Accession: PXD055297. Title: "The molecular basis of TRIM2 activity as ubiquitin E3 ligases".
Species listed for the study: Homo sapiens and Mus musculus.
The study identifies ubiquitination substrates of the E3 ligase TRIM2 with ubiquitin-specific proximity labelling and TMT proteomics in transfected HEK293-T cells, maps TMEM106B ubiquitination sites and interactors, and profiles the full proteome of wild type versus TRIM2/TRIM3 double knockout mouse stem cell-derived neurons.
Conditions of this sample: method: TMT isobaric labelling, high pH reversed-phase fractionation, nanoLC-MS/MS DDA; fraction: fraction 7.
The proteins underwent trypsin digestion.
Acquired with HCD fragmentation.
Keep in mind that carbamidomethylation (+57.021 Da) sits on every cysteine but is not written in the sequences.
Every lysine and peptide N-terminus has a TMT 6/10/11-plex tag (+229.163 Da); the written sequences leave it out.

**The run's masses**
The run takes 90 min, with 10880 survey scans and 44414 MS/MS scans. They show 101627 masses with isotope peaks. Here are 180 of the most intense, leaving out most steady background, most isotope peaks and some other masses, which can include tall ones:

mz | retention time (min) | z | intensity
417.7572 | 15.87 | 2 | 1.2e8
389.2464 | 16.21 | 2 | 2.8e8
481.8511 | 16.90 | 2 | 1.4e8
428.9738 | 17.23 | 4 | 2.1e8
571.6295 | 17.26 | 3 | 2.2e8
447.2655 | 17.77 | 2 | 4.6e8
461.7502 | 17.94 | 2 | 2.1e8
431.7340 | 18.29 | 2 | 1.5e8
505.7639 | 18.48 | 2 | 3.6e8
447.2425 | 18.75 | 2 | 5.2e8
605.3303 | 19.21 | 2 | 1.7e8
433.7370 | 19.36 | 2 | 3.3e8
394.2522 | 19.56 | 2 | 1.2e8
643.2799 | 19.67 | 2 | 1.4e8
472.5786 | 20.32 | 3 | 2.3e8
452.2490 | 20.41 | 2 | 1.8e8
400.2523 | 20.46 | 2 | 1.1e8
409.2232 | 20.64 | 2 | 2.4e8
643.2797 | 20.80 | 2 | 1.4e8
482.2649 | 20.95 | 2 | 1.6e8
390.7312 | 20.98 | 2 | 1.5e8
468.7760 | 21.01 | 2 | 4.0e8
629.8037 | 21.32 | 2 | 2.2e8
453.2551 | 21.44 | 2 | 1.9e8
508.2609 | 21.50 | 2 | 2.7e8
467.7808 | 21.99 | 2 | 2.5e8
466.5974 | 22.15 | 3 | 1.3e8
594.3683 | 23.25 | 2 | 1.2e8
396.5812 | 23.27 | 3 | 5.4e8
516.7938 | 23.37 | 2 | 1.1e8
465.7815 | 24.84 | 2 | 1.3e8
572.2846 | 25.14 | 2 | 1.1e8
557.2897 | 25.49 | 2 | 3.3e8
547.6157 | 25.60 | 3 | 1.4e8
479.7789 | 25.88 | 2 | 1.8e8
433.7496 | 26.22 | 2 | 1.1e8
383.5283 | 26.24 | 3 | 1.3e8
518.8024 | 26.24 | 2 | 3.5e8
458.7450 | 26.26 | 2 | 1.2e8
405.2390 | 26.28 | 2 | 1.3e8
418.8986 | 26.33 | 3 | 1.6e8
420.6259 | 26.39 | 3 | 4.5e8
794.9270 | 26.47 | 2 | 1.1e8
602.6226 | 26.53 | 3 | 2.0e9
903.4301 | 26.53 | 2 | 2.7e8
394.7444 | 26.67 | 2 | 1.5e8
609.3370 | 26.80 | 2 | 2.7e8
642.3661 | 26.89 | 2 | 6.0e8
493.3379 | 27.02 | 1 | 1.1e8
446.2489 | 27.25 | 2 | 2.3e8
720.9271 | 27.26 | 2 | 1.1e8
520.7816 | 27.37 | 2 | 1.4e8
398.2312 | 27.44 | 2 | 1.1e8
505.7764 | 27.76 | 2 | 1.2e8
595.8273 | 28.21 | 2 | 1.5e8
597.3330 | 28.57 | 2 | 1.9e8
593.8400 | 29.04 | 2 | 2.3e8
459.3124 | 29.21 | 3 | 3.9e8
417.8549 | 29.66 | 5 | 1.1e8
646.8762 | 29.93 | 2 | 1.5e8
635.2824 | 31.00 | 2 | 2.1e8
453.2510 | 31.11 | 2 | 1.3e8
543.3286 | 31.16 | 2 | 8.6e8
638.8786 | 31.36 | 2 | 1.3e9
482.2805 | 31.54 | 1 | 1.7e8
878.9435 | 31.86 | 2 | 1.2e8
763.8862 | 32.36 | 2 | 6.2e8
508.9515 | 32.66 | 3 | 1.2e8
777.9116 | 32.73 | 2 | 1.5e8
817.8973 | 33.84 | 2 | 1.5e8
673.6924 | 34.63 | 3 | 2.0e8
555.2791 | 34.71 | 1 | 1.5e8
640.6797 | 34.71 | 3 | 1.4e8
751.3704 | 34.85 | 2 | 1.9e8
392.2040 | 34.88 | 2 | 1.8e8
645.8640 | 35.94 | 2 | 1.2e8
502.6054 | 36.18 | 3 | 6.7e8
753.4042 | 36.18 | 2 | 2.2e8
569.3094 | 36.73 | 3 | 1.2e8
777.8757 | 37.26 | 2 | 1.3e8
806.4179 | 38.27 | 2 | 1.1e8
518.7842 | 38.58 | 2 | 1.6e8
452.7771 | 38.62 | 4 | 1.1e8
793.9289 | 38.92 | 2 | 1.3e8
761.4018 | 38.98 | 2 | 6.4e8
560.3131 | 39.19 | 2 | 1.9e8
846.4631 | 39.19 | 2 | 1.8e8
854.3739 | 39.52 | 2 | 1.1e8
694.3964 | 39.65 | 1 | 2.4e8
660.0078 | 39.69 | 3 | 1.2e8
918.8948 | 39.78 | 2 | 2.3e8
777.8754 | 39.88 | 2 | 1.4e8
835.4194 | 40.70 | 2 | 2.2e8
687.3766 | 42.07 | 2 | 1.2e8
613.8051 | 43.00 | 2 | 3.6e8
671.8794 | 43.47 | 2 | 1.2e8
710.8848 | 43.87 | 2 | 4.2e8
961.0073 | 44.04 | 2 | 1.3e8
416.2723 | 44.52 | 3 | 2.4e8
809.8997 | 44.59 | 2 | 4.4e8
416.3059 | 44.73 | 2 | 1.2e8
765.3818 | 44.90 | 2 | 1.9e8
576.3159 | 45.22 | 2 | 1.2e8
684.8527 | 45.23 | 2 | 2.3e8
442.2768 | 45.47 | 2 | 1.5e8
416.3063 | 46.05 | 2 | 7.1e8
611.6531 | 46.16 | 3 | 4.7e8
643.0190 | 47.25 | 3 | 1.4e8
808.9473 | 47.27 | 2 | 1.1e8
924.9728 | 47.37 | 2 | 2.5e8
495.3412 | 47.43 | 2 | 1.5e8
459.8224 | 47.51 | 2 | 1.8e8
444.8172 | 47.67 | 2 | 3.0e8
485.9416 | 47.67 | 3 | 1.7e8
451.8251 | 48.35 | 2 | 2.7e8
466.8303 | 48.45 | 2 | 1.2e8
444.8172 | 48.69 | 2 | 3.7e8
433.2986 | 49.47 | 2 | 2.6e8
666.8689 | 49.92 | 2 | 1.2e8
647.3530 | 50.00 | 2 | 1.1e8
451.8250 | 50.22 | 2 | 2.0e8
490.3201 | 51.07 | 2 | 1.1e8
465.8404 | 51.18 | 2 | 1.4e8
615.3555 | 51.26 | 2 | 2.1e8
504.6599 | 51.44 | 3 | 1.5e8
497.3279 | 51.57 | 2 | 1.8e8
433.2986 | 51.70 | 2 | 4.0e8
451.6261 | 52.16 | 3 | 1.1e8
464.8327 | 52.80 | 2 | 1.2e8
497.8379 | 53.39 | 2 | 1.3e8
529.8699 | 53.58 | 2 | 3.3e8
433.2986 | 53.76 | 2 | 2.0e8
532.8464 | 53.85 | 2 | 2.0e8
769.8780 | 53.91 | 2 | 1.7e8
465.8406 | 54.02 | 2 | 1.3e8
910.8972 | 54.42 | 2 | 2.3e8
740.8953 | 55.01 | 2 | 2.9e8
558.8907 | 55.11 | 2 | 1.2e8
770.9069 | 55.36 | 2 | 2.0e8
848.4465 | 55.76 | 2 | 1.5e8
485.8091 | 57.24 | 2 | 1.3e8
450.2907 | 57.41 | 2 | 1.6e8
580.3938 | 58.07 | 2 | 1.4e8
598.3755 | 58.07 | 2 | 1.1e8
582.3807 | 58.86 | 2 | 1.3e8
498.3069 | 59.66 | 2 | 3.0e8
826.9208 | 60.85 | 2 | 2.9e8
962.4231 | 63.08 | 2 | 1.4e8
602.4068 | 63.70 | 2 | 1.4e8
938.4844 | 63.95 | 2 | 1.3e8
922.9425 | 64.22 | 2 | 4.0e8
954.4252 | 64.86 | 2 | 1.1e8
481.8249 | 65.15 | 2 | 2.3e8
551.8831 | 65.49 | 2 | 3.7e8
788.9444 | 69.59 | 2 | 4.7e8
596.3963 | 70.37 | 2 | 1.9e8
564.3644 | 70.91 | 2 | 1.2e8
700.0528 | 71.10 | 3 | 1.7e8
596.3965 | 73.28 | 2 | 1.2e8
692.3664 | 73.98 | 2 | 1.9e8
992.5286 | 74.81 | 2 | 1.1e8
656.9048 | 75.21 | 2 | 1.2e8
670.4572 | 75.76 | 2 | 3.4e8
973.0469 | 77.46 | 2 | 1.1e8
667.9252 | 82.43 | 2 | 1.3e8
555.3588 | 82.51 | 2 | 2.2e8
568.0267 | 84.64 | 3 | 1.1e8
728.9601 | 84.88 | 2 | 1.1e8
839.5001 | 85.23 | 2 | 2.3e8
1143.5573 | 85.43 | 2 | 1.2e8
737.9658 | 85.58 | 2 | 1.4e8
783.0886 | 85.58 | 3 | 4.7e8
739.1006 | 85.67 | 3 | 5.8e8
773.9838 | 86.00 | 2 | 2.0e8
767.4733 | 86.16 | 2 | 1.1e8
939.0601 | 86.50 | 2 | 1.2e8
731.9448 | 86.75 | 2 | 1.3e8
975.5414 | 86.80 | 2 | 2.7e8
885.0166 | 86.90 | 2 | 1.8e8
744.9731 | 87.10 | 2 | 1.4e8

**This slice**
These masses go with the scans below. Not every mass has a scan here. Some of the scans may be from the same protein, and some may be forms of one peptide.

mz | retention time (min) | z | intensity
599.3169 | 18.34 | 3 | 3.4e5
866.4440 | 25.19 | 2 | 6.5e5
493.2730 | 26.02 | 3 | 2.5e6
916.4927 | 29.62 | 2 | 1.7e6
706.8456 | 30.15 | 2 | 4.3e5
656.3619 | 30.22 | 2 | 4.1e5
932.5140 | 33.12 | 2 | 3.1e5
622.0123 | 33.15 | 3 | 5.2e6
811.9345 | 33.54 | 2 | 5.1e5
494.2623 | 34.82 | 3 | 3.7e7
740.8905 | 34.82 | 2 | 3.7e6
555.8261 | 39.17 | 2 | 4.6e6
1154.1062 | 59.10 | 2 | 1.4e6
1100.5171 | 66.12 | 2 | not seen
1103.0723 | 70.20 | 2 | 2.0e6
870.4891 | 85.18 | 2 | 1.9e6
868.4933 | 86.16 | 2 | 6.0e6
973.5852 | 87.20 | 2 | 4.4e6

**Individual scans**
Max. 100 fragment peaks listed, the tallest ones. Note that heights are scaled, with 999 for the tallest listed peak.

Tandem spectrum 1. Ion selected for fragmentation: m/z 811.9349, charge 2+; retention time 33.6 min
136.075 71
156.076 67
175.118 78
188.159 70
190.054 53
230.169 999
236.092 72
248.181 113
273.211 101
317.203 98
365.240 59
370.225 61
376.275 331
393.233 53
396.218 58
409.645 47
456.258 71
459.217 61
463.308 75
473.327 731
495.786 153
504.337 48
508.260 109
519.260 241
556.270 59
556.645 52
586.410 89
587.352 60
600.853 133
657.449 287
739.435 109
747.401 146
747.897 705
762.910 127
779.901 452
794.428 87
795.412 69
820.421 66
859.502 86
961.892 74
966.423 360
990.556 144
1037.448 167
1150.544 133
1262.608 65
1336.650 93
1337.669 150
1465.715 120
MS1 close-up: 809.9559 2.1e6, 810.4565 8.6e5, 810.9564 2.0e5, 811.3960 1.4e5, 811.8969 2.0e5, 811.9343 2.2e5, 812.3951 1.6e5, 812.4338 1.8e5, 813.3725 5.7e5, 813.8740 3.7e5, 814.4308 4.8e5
Marked peaks: [(230.169, "intact tag"), (473.327, "y2"), (966.423, "b8"), (376.275, "y1"), (657.449, "y4"), (519.260, "b3"), (1037.448, "b9"), (1150.544, "b10"), (317.203, "b1"), (586.410, "y3"), (859.502, "y6")]
Candidates:
  SSDTGSSN(deam)ALPK	99%
Protein: Swi5-dependent recombination DNA repair protein 1 homolog (Sfr1, Q8BP27)

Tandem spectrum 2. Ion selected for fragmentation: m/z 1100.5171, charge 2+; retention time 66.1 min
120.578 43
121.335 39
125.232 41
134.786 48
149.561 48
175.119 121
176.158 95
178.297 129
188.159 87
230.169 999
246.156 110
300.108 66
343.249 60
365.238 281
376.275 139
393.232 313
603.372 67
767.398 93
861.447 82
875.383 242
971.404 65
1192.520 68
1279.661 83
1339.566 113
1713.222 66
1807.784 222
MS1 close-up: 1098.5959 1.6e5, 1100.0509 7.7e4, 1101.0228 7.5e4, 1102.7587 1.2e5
Marked peaks: [(230.169, "intact tag"), (393.232, "b1"), (365.238, "a1"), (875.383, "y7"), (1807.784, "y15"), (175.119, "y1"), (1339.566, "y11"), (246.156, "y2"), (861.447, "b5"), (1192.520, "y10"), (603.372, "b3")]
Candidates:
  YPLEEFTTDN(deam)QQEEAR	50%
  YPLEEFTTDNQQ(deam)EEAR	20%
  YPLEEFTTDNQ(deam)QEEAR	15%
Same sequence; the site is what is uncertain.
Protein: 4-aminobutyrate aminotransferase, mitochondrial (Abat, P61922)

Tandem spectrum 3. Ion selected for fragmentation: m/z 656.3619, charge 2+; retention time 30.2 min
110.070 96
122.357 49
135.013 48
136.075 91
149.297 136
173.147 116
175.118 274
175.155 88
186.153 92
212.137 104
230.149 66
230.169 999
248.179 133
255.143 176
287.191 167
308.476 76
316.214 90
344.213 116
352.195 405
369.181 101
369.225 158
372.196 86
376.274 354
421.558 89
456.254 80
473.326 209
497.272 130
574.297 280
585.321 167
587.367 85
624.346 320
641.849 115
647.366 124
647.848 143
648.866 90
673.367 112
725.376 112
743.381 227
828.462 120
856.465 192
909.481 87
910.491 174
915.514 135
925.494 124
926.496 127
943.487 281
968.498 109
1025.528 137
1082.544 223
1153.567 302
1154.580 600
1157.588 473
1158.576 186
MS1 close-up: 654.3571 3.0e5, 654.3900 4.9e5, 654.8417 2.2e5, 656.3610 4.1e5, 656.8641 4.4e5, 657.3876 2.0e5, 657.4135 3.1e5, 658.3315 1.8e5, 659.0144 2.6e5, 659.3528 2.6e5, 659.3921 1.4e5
Marked peaks: [(230.169, "intact tag"), (352.195, "y3-NH3"), (943.487, "b9"), (175.118, "y1"), (743.381, "b7"), (856.465, "b8"), (255.143, "y2-NH3"), (287.191, "b1"), (585.321, "b5"), (369.225, "y3"), (647.848, "prec-NH3 2+"), (1025.528, "y11"), (926.496, "b9-H2O iso1"), (647.366, "prec-H2O 2+"), (925.494, "b9-H2O"), (344.213, "b2"), (725.376, "b7-H2O"), (968.498, "y10"), (316.214, "a2"), (456.254, "y4")]
Candidates:
  GGPGSASLSPPR	99%
Protein: RNA-binding region-containing protein 3 (Rnpc3, Q3UZ01)

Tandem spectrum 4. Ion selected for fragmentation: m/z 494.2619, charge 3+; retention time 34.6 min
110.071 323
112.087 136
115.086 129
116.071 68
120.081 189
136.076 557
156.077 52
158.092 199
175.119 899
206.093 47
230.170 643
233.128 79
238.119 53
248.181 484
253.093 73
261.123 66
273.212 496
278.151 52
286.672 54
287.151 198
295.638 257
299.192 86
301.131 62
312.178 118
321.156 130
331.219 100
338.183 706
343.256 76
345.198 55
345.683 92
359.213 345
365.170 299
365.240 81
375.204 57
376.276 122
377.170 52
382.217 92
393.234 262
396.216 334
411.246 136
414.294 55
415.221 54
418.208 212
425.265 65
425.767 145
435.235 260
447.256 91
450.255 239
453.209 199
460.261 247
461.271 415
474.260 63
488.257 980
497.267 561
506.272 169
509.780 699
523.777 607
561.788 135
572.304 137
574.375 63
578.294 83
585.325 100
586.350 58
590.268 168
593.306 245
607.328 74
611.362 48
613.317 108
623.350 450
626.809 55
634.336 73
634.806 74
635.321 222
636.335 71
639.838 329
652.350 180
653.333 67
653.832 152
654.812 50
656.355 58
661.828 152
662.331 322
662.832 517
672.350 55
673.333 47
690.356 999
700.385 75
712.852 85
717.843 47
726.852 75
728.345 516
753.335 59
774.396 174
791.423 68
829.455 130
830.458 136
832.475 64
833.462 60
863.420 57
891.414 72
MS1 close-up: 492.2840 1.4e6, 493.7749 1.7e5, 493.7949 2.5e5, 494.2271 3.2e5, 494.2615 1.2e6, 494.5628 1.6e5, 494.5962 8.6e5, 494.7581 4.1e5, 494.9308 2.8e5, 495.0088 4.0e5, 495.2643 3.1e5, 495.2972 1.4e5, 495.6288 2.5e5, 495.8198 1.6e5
Marked peaks: [(690.356, "y6"), (488.257, "b2"), (175.119, "y1"), (338.183, "y2"), (230.170, "intact tag"), (523.777, "b7 2+"), (497.267, "y8 2+"), (136.076, "imm Y"), (359.213, "b1"), (396.216, "b4 2+"), (435.235, "y3"), (460.261, "a2"), (593.306, "y5"), (635.321, "b3"), (418.208, "y3-NH3"), (158.092, "y1-NH3"), (120.081, "imm F"), (774.396, "b4-NH3"), (506.272, "y4"), (653.832, "b9 2+"), (572.304, "b8 2+"), (112.087, "imm R-NH3"), (561.788, "y9 2+"), (321.156, "y2-NH3"), (331.219, "a1"), (345.683, "y6 2+"), (233.128, "internal-PY-CO"), (607.328, "a3"), (791.423, "b4"), (261.123, "internal-PY"), (672.350, "y6-H2O"), (415.221, "y7-NH3 2+"), (673.333, "y6-NH3")]
Candidates:
  EEFRPSAPYR	99%
Protein: 4-aminobutyrate aminotransferase, mitochondrial (Abat, P61922)

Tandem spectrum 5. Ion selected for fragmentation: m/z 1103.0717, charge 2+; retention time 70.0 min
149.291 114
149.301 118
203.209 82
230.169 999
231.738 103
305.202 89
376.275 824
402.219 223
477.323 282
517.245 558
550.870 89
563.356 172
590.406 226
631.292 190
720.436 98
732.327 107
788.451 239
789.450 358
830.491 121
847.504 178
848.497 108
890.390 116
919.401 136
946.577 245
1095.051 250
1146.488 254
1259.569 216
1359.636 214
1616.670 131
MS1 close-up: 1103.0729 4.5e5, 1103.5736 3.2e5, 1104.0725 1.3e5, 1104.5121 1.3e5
Marked peaks: [(230.169, "intact tag"), (376.275, "y1"), (517.245, "b3"), (477.323, "y2"), (1146.488, "b9"), (946.577, "y6"), (590.406, "y3"), (402.219, "b2"), (1259.569, "b10"), (631.292, "b4"), (847.504, "y5"), (830.491, "y5-NH3"), (732.327, "b5")]
Candidates:
  GDDNTGENNIVQELTK	99%
Protein: Arf-GAP with SH3 domain, ANK repeat and PH domain-containing protein 2 (Asap2, Q7SIG6)

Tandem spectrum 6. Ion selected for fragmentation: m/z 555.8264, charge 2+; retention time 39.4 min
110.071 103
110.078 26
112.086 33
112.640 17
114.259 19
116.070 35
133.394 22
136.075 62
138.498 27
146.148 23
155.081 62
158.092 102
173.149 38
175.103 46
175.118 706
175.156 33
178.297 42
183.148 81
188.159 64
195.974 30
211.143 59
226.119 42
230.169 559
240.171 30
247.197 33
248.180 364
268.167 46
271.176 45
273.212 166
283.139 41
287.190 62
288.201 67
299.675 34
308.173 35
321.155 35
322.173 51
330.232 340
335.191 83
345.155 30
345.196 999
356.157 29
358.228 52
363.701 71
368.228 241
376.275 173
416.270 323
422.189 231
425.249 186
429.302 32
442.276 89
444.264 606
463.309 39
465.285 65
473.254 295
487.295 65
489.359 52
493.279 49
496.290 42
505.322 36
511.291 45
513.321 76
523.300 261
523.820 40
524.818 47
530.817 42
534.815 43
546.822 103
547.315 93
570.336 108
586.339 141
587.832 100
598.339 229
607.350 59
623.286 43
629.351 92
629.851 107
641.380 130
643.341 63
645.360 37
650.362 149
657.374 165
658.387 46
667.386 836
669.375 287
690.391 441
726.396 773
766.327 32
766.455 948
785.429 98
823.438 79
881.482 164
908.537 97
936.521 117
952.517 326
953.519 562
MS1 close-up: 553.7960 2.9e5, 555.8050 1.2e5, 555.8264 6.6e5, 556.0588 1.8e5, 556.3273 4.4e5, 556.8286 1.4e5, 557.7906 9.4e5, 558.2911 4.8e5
Marked peaks: [(345.196, "b1"), (766.455, "y8"), (667.386, "y7"), (726.396, "b6"), (175.118, "y1"), (444.264, "b2"), (230.169, "intact tag"), (416.270, "a2"), (669.375, "b5"), (368.228, "y3-NH3"), (598.339, "b4"), (425.249, "y4-NH3"), (650.362, "y7-NH3"), (641.380, "a5"), (570.336, "y6"), (546.822, "prec-H2O 2+"), (158.092, "y1-NH3"), (547.315, "prec-NH3 2+"), (442.276, "y4"), (183.148, "internal-PL-CO"), (288.201, "y2"), (155.081, "internal-PG"), (211.143, "internal-PL"), (493.279, "internal-PGAGPL"), (268.167, "internal-GPL"), (271.176, "y2-NH3"), (226.119, "internal-PGA"), (496.290, "y5-NH3"), (283.139, "internal-PGAG"), (112.086, "imm R-NH3")]
Candidates:
  DVPGAGPLR	99%
Protein: ATP-binding cassette sub-family B member 6 (Abcb6, Q9DC29)

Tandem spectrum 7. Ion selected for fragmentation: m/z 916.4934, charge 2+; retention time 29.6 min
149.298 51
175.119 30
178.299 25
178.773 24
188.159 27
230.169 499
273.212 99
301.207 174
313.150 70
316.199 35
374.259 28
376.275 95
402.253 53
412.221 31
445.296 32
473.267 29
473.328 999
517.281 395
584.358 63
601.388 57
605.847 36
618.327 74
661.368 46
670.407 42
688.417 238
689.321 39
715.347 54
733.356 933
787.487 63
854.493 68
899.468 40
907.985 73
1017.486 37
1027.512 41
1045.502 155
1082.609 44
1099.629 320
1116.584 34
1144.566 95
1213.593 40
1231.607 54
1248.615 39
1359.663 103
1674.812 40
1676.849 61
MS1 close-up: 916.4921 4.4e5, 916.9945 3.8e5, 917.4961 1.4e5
Marked peaks: [(473.328, "y2"), (733.356, "b5"), (230.169, "intact tag"), (517.281, "b3"), (1099.629, "y8"), (688.417, "y4"), (301.207, "b1"), (1045.502, "b8"), (1359.663, "b11"), (273.212, "a1"), (376.275, "y1"), (1144.566, "b9"), (618.327, "b4"), (907.985, "prec-NH3 2+"), (313.150, "internal-PSQ"), (584.358, "y3-NH3"), (787.487, "y5"), (601.388, "y3"), (1231.607, "b10"), (715.347, "b5-H2O"), (402.253, "b2"), (1082.609, "y8-NH3"), (670.407, "y4-H2O"), (1213.593, "b10-H2O"), (412.221, "internal-PSQV"), (374.259, "a2")]
Candidates:
  ATDTDPSQVSQPK	99%
Protein: EMILIN-2 (Emilin2, Q8K482)

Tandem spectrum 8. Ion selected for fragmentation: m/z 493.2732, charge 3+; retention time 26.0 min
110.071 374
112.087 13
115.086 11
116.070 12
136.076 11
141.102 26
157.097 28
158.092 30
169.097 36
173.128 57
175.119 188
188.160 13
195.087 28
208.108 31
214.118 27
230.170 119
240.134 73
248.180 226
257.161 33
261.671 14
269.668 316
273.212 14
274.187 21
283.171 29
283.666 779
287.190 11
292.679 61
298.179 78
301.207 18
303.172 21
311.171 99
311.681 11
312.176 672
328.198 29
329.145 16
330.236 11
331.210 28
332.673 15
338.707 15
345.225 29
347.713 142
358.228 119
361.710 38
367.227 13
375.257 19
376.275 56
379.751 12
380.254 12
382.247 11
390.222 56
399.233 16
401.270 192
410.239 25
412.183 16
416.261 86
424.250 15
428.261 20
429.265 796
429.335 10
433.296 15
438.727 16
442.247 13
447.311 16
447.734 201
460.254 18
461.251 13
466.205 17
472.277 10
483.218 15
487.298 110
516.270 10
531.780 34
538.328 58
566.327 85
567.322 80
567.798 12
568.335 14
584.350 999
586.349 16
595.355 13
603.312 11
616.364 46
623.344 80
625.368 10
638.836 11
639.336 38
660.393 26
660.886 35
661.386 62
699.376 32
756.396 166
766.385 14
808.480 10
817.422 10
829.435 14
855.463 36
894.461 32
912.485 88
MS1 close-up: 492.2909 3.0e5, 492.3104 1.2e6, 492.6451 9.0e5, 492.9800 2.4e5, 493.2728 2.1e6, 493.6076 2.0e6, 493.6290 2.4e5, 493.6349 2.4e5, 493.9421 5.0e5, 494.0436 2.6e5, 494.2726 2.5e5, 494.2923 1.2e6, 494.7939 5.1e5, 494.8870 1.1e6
Marked peaks: [(584.350, "y6"), (429.265, "b3"), (283.666, "b4 2+"), (312.176, "b5 2+"), (110.071, "imm H"), (447.734, "b8 2+"), (401.270, "a3"), (175.119, "y1"), (756.396, "y8"), (358.228, "b2"), (230.170, "intact tag"), (487.298, "y5"), (311.171, "internal-PAAA"), (912.485, "y10"), (416.261, "y4"), (566.327, "b4"), (623.344, "b5"), (567.322, "y6-NH3"), (240.134, "internal-PAA"), (292.679, "y6 2+"), (538.328, "a4"), (390.222, "b7 2+"), (361.710, "b6 2+"), (855.463, "y9"), (169.097, "internal-PA"), (531.780, "b10 2+"), (257.161, "y2-NH3"), (894.461, "b8"), (699.376, "y7"), (158.092, "y1-NH3"), (328.198, "y3-NH3"), (345.225, "y3"), (157.097, "internal-GV"), (195.087, "internal-HG"), (214.118, "internal-GVG"), (141.102, "internal-PA-CO"), (410.239, "internal-PAAAV"), (303.172, "b5-H2O 2+"), (274.187, "y2"), (301.207, "b1"), (399.233, "y4-NH3"), (438.727, "b8-H2O 2+"), (329.145, "internal-GVGD"), (273.212, "a1"), (112.087, "imm R-NH3"), (330.236, "a2"), (516.270, "y11-H2O 2+")]
Candidates:
  AGAHGVGDPAAAVR	99%
Protein: CAP-Gly domain-containing linker protein 3 (Clip3, B9EHT4)

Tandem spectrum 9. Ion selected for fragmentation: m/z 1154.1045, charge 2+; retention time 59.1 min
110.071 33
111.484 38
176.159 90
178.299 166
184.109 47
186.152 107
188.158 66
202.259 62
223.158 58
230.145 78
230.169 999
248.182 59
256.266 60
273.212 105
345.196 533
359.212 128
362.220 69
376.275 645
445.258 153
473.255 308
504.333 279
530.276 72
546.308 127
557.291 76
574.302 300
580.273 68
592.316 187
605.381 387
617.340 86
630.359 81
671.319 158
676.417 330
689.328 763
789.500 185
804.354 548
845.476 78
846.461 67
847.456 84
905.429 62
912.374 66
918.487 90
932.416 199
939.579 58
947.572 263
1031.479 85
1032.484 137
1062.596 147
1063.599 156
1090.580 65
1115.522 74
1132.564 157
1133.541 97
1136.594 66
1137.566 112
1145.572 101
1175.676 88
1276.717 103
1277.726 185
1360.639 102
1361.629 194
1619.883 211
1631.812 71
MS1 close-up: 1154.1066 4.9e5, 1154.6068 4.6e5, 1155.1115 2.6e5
Marked peaks: [(230.169, "intact tag"), (689.328, "b4"), (376.275, "y1"), (804.354, "b5"), (345.196, "b1"), (605.381, "y3"), (676.417, "y4"), (473.255, "b2"), (574.302, "b3"), (504.333, "y2"), (947.572, "y7"), (932.416, "b6"), (789.500, "y5"), (671.319, "b4-H2O"), (1063.599, "y8 iso1"), (445.258, "a2"), (1062.596, "y8"), (546.308, "a3"), (1276.717, "y10"), (1360.639, "b10"), (1175.676, "y9"), (1031.479, "b7"), (630.359, "y10-NH3 2+")]
Candidates:
  DQTDDQVTIDSALATQK	99%
Protein: Isocitrate dehydrogenase [NADP], mitochondrial (IDH2, P48735, Homo sapiens)

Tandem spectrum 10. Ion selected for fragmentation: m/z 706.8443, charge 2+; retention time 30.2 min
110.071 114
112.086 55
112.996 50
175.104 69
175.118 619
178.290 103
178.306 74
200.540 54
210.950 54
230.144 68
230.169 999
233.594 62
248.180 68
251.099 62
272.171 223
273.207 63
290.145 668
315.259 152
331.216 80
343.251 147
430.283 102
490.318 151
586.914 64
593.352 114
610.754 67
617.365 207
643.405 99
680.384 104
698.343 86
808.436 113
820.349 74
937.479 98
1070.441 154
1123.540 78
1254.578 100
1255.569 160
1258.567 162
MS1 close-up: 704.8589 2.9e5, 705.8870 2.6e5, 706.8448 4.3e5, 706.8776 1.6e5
Marked peaks: [(230.169, "intact tag"), (290.145, "y2"), (175.118, "y1"), (1070.441, "y9"), (315.259, "a1"), (343.251, "b1"), (593.352, "b3"), (808.436, "b5"), (680.384, "b4"), (430.283, "b2"), (937.479, "b6"), (1123.540, "b8"), (820.349, "y7"), (251.099, "internal-SY"), (112.086, "imm R-NH3")]
Candidates:
  ISYSQEADDR	99%
Protein: Alkyldihydroxyacetonephosphate synthase, peroxisomal (Agps, Q8C0I1)

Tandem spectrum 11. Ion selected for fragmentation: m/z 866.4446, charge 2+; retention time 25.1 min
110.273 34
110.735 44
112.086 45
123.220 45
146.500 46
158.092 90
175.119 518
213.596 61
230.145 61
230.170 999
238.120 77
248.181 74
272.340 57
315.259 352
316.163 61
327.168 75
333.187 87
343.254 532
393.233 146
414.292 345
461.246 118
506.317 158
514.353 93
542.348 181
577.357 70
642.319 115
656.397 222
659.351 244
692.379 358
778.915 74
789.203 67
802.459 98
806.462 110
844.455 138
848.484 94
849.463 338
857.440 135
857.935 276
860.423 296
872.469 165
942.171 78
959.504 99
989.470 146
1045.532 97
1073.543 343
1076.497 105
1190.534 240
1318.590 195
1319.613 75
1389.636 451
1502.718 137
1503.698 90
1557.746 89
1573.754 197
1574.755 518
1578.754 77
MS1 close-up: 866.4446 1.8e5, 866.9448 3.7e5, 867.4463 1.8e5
Marked peaks: [(230.170, "intact tag"), (343.254, "b1"), (175.119, "y1"), (1389.636, "y14"), (315.259, "a1"), (414.292, "b2"), (1073.543, "b8"), (860.423, "y9"), (857.935, "prec-NH3 2+"), (659.351, "y7"), (1190.534, "y12"), (656.397, "b4"), (1318.590, "y13"), (542.348, "b3"), (872.469, "b6"), (989.470, "y10"), (857.440, "prec-H2O 2+"), (461.246, "y5"), (642.319, "y7-NH3"), (1076.497, "y11"), (959.504, "b7"), (514.353, "a3"), (158.092, "y1-NH3"), (333.187, "y3"), (327.168, "internal-PTGA"), (316.163, "y3-NH3"), (112.086, "imm R-NH3")]
Candidates:
  LAQNSESNPTGAASR	99%
Protein: Zinc finger protein 276 (Znf276, Q8CE64)

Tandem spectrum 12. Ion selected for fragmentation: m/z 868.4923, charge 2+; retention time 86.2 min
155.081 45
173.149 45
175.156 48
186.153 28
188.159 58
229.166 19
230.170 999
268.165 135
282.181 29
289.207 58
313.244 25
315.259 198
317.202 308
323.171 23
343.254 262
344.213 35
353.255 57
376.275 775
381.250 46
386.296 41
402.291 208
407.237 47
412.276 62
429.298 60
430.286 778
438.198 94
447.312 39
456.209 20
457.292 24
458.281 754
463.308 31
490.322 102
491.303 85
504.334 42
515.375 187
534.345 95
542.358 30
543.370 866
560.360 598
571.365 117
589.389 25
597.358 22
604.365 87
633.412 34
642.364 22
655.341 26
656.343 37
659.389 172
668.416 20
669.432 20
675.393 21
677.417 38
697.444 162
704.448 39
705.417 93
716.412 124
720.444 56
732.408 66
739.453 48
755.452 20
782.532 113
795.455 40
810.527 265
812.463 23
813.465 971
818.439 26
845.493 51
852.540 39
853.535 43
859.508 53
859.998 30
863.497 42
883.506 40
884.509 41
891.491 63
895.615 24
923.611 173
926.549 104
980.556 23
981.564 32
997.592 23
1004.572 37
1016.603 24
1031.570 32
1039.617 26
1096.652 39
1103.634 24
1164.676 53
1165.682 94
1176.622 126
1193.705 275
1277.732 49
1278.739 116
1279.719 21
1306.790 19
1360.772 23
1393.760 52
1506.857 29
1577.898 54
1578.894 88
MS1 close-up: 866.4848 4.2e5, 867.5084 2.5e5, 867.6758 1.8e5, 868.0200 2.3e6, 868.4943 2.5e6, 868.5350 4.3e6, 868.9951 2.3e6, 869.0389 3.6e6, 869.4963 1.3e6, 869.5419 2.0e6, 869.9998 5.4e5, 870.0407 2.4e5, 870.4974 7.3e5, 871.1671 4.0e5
Marked peaks: [(230.170, "intact tag"), (376.275, "y1"), (560.360, "y3"), (343.254, "b1"), (315.259, "a1"), (1176.622, "b8"), (490.322, "b2"), (705.417, "b4"), (604.365, "b3"), (732.408, "y5"), (891.491, "b5"), (845.493, "y6"), (863.497, "a5"), (677.417, "a4"), (1004.572, "b6"), (1031.570, "y7"), (463.308, "y2"), (675.393, "y4")]
Candidates:
  IFNTWLGDPSK	99%
Protein: 4-aminobutyrate aminotransferase, mitochondrial (Abat, P61922)

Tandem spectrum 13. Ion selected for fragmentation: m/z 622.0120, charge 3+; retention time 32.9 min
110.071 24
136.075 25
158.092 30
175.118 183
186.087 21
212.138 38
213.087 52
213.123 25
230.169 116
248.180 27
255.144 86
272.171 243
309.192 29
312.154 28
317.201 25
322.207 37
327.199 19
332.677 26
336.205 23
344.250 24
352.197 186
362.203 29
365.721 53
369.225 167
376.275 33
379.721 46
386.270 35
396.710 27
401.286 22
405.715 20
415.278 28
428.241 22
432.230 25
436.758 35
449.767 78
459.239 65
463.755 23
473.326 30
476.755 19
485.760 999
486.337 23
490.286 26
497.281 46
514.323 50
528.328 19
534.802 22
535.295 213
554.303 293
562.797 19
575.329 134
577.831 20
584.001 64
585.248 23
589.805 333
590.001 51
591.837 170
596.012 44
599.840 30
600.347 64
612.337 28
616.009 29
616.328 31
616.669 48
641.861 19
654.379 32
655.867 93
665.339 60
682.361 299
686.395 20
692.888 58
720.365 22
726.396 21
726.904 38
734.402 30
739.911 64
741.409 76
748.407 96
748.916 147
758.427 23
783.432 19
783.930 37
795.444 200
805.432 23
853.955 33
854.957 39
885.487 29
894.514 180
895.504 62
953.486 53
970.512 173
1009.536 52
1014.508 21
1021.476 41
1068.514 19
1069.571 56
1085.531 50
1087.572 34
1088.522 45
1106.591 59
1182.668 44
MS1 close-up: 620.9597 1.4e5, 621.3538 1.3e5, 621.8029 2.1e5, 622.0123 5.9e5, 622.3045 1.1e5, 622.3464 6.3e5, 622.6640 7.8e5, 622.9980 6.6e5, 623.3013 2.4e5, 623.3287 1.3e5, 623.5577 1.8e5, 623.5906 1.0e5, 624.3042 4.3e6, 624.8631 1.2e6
Marked peaks: [(485.760, "b7 2+"), (682.361, "y6"), (554.303, "y5"), (272.171, "y2"), (535.295, "b8 2+"), (795.444, "y7"), (352.197, "y3-NH3"), (175.118, "y1"), (894.514, "y8"), (970.512, "b7"), (591.837, "b9 2+"), (369.225, "y3"), (748.916, "b12 2+ iso1"), (230.169, "intact tag"), (748.407, "b12 2+"), (655.867, "b10 2+"), (255.144, "y2-NH3"), (741.409, "b5-NH3"), (665.339, "y6-NH3"), (1106.591, "y10"), (1069.571, "b8"), (953.486, "b7-NH3"), (1009.536, "y9"), (213.087, "internal-PD"), (379.721, "b5 2+"), (497.281, "y4"), (1182.668, "b9"), (386.270, "b1"), (654.379, "b4-NH3"), (616.328, "prec-NH3 3+"), (158.092, "y1-NH3"), (616.009, "prec-H2O 3+"), (312.154, "internal-PDV"), (432.230, "y12 3+"), (585.248, "internal-PSTSPD"), (336.205, "b4 2+"), (758.427, "b5"), (186.087, "internal-QG"), (476.755, "b7-H2O 2+"), (327.199, "b4-H2O 2+")]
Candidates:
  RPSTSPDVLQGQPPR	99%
Protein: Ubiquitin-conjugating enzyme E2 J1 (Ube2j1, Q9JJZ4)

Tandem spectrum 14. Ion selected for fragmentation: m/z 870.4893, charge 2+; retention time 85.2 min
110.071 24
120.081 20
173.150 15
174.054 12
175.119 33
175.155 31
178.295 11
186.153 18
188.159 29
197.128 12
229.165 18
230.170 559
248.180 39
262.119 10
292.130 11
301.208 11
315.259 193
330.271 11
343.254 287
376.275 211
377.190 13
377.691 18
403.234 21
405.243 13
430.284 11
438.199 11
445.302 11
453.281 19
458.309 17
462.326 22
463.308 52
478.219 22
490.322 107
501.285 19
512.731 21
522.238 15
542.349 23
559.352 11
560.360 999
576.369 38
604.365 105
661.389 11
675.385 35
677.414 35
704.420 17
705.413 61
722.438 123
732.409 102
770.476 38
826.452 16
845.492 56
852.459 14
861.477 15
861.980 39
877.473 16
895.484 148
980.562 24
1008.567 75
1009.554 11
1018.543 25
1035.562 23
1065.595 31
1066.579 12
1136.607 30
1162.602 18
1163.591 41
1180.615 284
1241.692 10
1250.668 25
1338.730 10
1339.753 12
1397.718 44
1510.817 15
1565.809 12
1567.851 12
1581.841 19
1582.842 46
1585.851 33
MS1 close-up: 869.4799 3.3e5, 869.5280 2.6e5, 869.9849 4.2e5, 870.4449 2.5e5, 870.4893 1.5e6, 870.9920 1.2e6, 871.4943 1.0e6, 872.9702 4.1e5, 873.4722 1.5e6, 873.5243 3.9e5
Compared with scan 12, this peptide measures about 3.99 Da heavier. Shared peaks include that scan's b3, b4, y1, y2, y3, y4, y5 and y6. Shifted by that mass: that scan's b5 to 895.484, b6 to 1008.567, b8 to 1180.615, y7 to 1035.562.
Marked peaks: [(560.360, "y3"), (230.170, "intact tag"), (343.254, "b1"), (1180.615, "b8"), (376.275, "y1"), (315.259, "a1"), (895.484, "b5"), (490.322, "b2"), (604.365, "b3"), (732.409, "y5"), (1008.567, "b6"), (705.413, "b4"), (845.492, "y6"), (463.308, "y2"), (1397.718, "y10"), (1163.591, "b8-NH3"), (861.980, "prec-NH3 2+"), (576.369, "a3"), (677.414, "a4"), (675.385, "y4"), (1065.595, "b7"), (1136.607, "y8"), (1018.543, "y7-NH3"), (1250.668, "y9"), (1035.562, "y7"), (542.349, "y3-H2O"), (462.326, "a2"), (120.081, "imm F"), (1162.602, "b8-H2O"), (877.473, "b5-H2O"), (861.477, "prec-H2O 2+"), (445.302, "y2-H2O"), (292.130, "internal-TW(kyn)"), (262.119, "internal-FN")]
Candidates:
  IFNTW(kyn)LGDPSK	90%
Protein: 4-aminobutyrate aminotransferase, mitochondrial (Abat, P61922)

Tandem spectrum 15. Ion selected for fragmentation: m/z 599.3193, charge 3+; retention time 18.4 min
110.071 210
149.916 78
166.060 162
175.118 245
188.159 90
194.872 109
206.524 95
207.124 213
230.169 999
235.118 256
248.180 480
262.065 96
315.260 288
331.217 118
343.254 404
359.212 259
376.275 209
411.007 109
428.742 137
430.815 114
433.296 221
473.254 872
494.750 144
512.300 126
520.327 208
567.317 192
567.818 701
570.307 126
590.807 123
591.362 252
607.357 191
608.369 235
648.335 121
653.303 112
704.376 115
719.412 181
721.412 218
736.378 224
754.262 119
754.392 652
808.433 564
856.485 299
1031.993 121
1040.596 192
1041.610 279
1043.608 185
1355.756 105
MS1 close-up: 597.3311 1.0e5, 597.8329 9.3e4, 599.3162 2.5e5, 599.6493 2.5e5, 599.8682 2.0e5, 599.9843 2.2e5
Marked peaks: [(230.169, "intact tag"), (473.254, "b2"), (754.392, "b5"), (808.433, "y6"), (359.212, "b1"), (736.378, "b5-H2O"), (433.296, "y2"), (110.071, "imm H"), (376.275, "y1"), (520.327, "y3"), (607.357, "y4"), (494.750, "b7 2+"), (570.307, "b3"), (331.217, "a1"), (704.376, "y5-NH3")]
Candidates:
  ENPPSPHSNSSGK	90%
Protein: Swi5-dependent recombination DNA repair protein 1 homolog (Sfr1, Q8BP27)

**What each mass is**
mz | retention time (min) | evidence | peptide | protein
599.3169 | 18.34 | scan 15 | ENPPSPHSNSSGK | Sfr1
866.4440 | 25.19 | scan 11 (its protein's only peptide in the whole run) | LAQNSESNPTGAASR | Znf276 (rests on one peptide)
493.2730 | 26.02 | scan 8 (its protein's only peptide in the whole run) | AGAHGVGDPAAAVR | Clip3 (rests on one peptide)
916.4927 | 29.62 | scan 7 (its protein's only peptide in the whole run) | ATDTDPSQVSQPK | Emilin2 (rests on one peptide)
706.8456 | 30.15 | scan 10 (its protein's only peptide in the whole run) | ISYSQEADDR | Agps (rests on one peptide)
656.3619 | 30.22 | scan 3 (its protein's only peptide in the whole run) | GGPGSASLSPPR | Rnpc3 (rests on one peptide)
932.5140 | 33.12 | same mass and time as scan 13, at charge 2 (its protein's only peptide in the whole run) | RPSTSPDVLQGQPPR | Ube2j1 (rests on one peptide)
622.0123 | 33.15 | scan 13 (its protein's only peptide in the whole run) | RPSTSPDVLQGQPPR | Ube2j1 (rests on one peptide)
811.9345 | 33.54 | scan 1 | SSDTGSSN(deam)ALPK | Sfr1
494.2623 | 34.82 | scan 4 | EEFRPSAPYR | Abat
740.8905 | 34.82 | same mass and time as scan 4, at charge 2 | EEFRPSAPYR | Abat
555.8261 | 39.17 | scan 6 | DVPGAGPLR | Abcb6
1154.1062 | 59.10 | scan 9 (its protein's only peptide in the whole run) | DQTDDQVTIDSALATQK | IDH2 (rests on one peptide)
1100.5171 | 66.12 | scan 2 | YPLEEFTTDN(deam)QQEEAR (site uncertain) | Abat
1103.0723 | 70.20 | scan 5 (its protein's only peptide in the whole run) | GDDNTGENNIVQELTK | Asap2 (rests on one peptide)
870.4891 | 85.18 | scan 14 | IFNTW(kyn)LGDPSK | Abat
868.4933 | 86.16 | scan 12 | IFNTWLGDPSK | Abat
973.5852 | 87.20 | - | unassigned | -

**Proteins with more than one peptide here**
- Scans 1 and 15: 2 peptides of Swi5-dependent recombination DNA repair protein 1 homolog (Sfr1, Q8BP27). These scans cover residues 111-123 and 203-214 of its 319 residues.
- Scans 2, 4, 12 and 14: 3 peptides of 4-aminobutyrate aminotransferase, mitochondrial (Abat, P61922). These scans cover residues 253-268 and 368-388 of its 500 residues.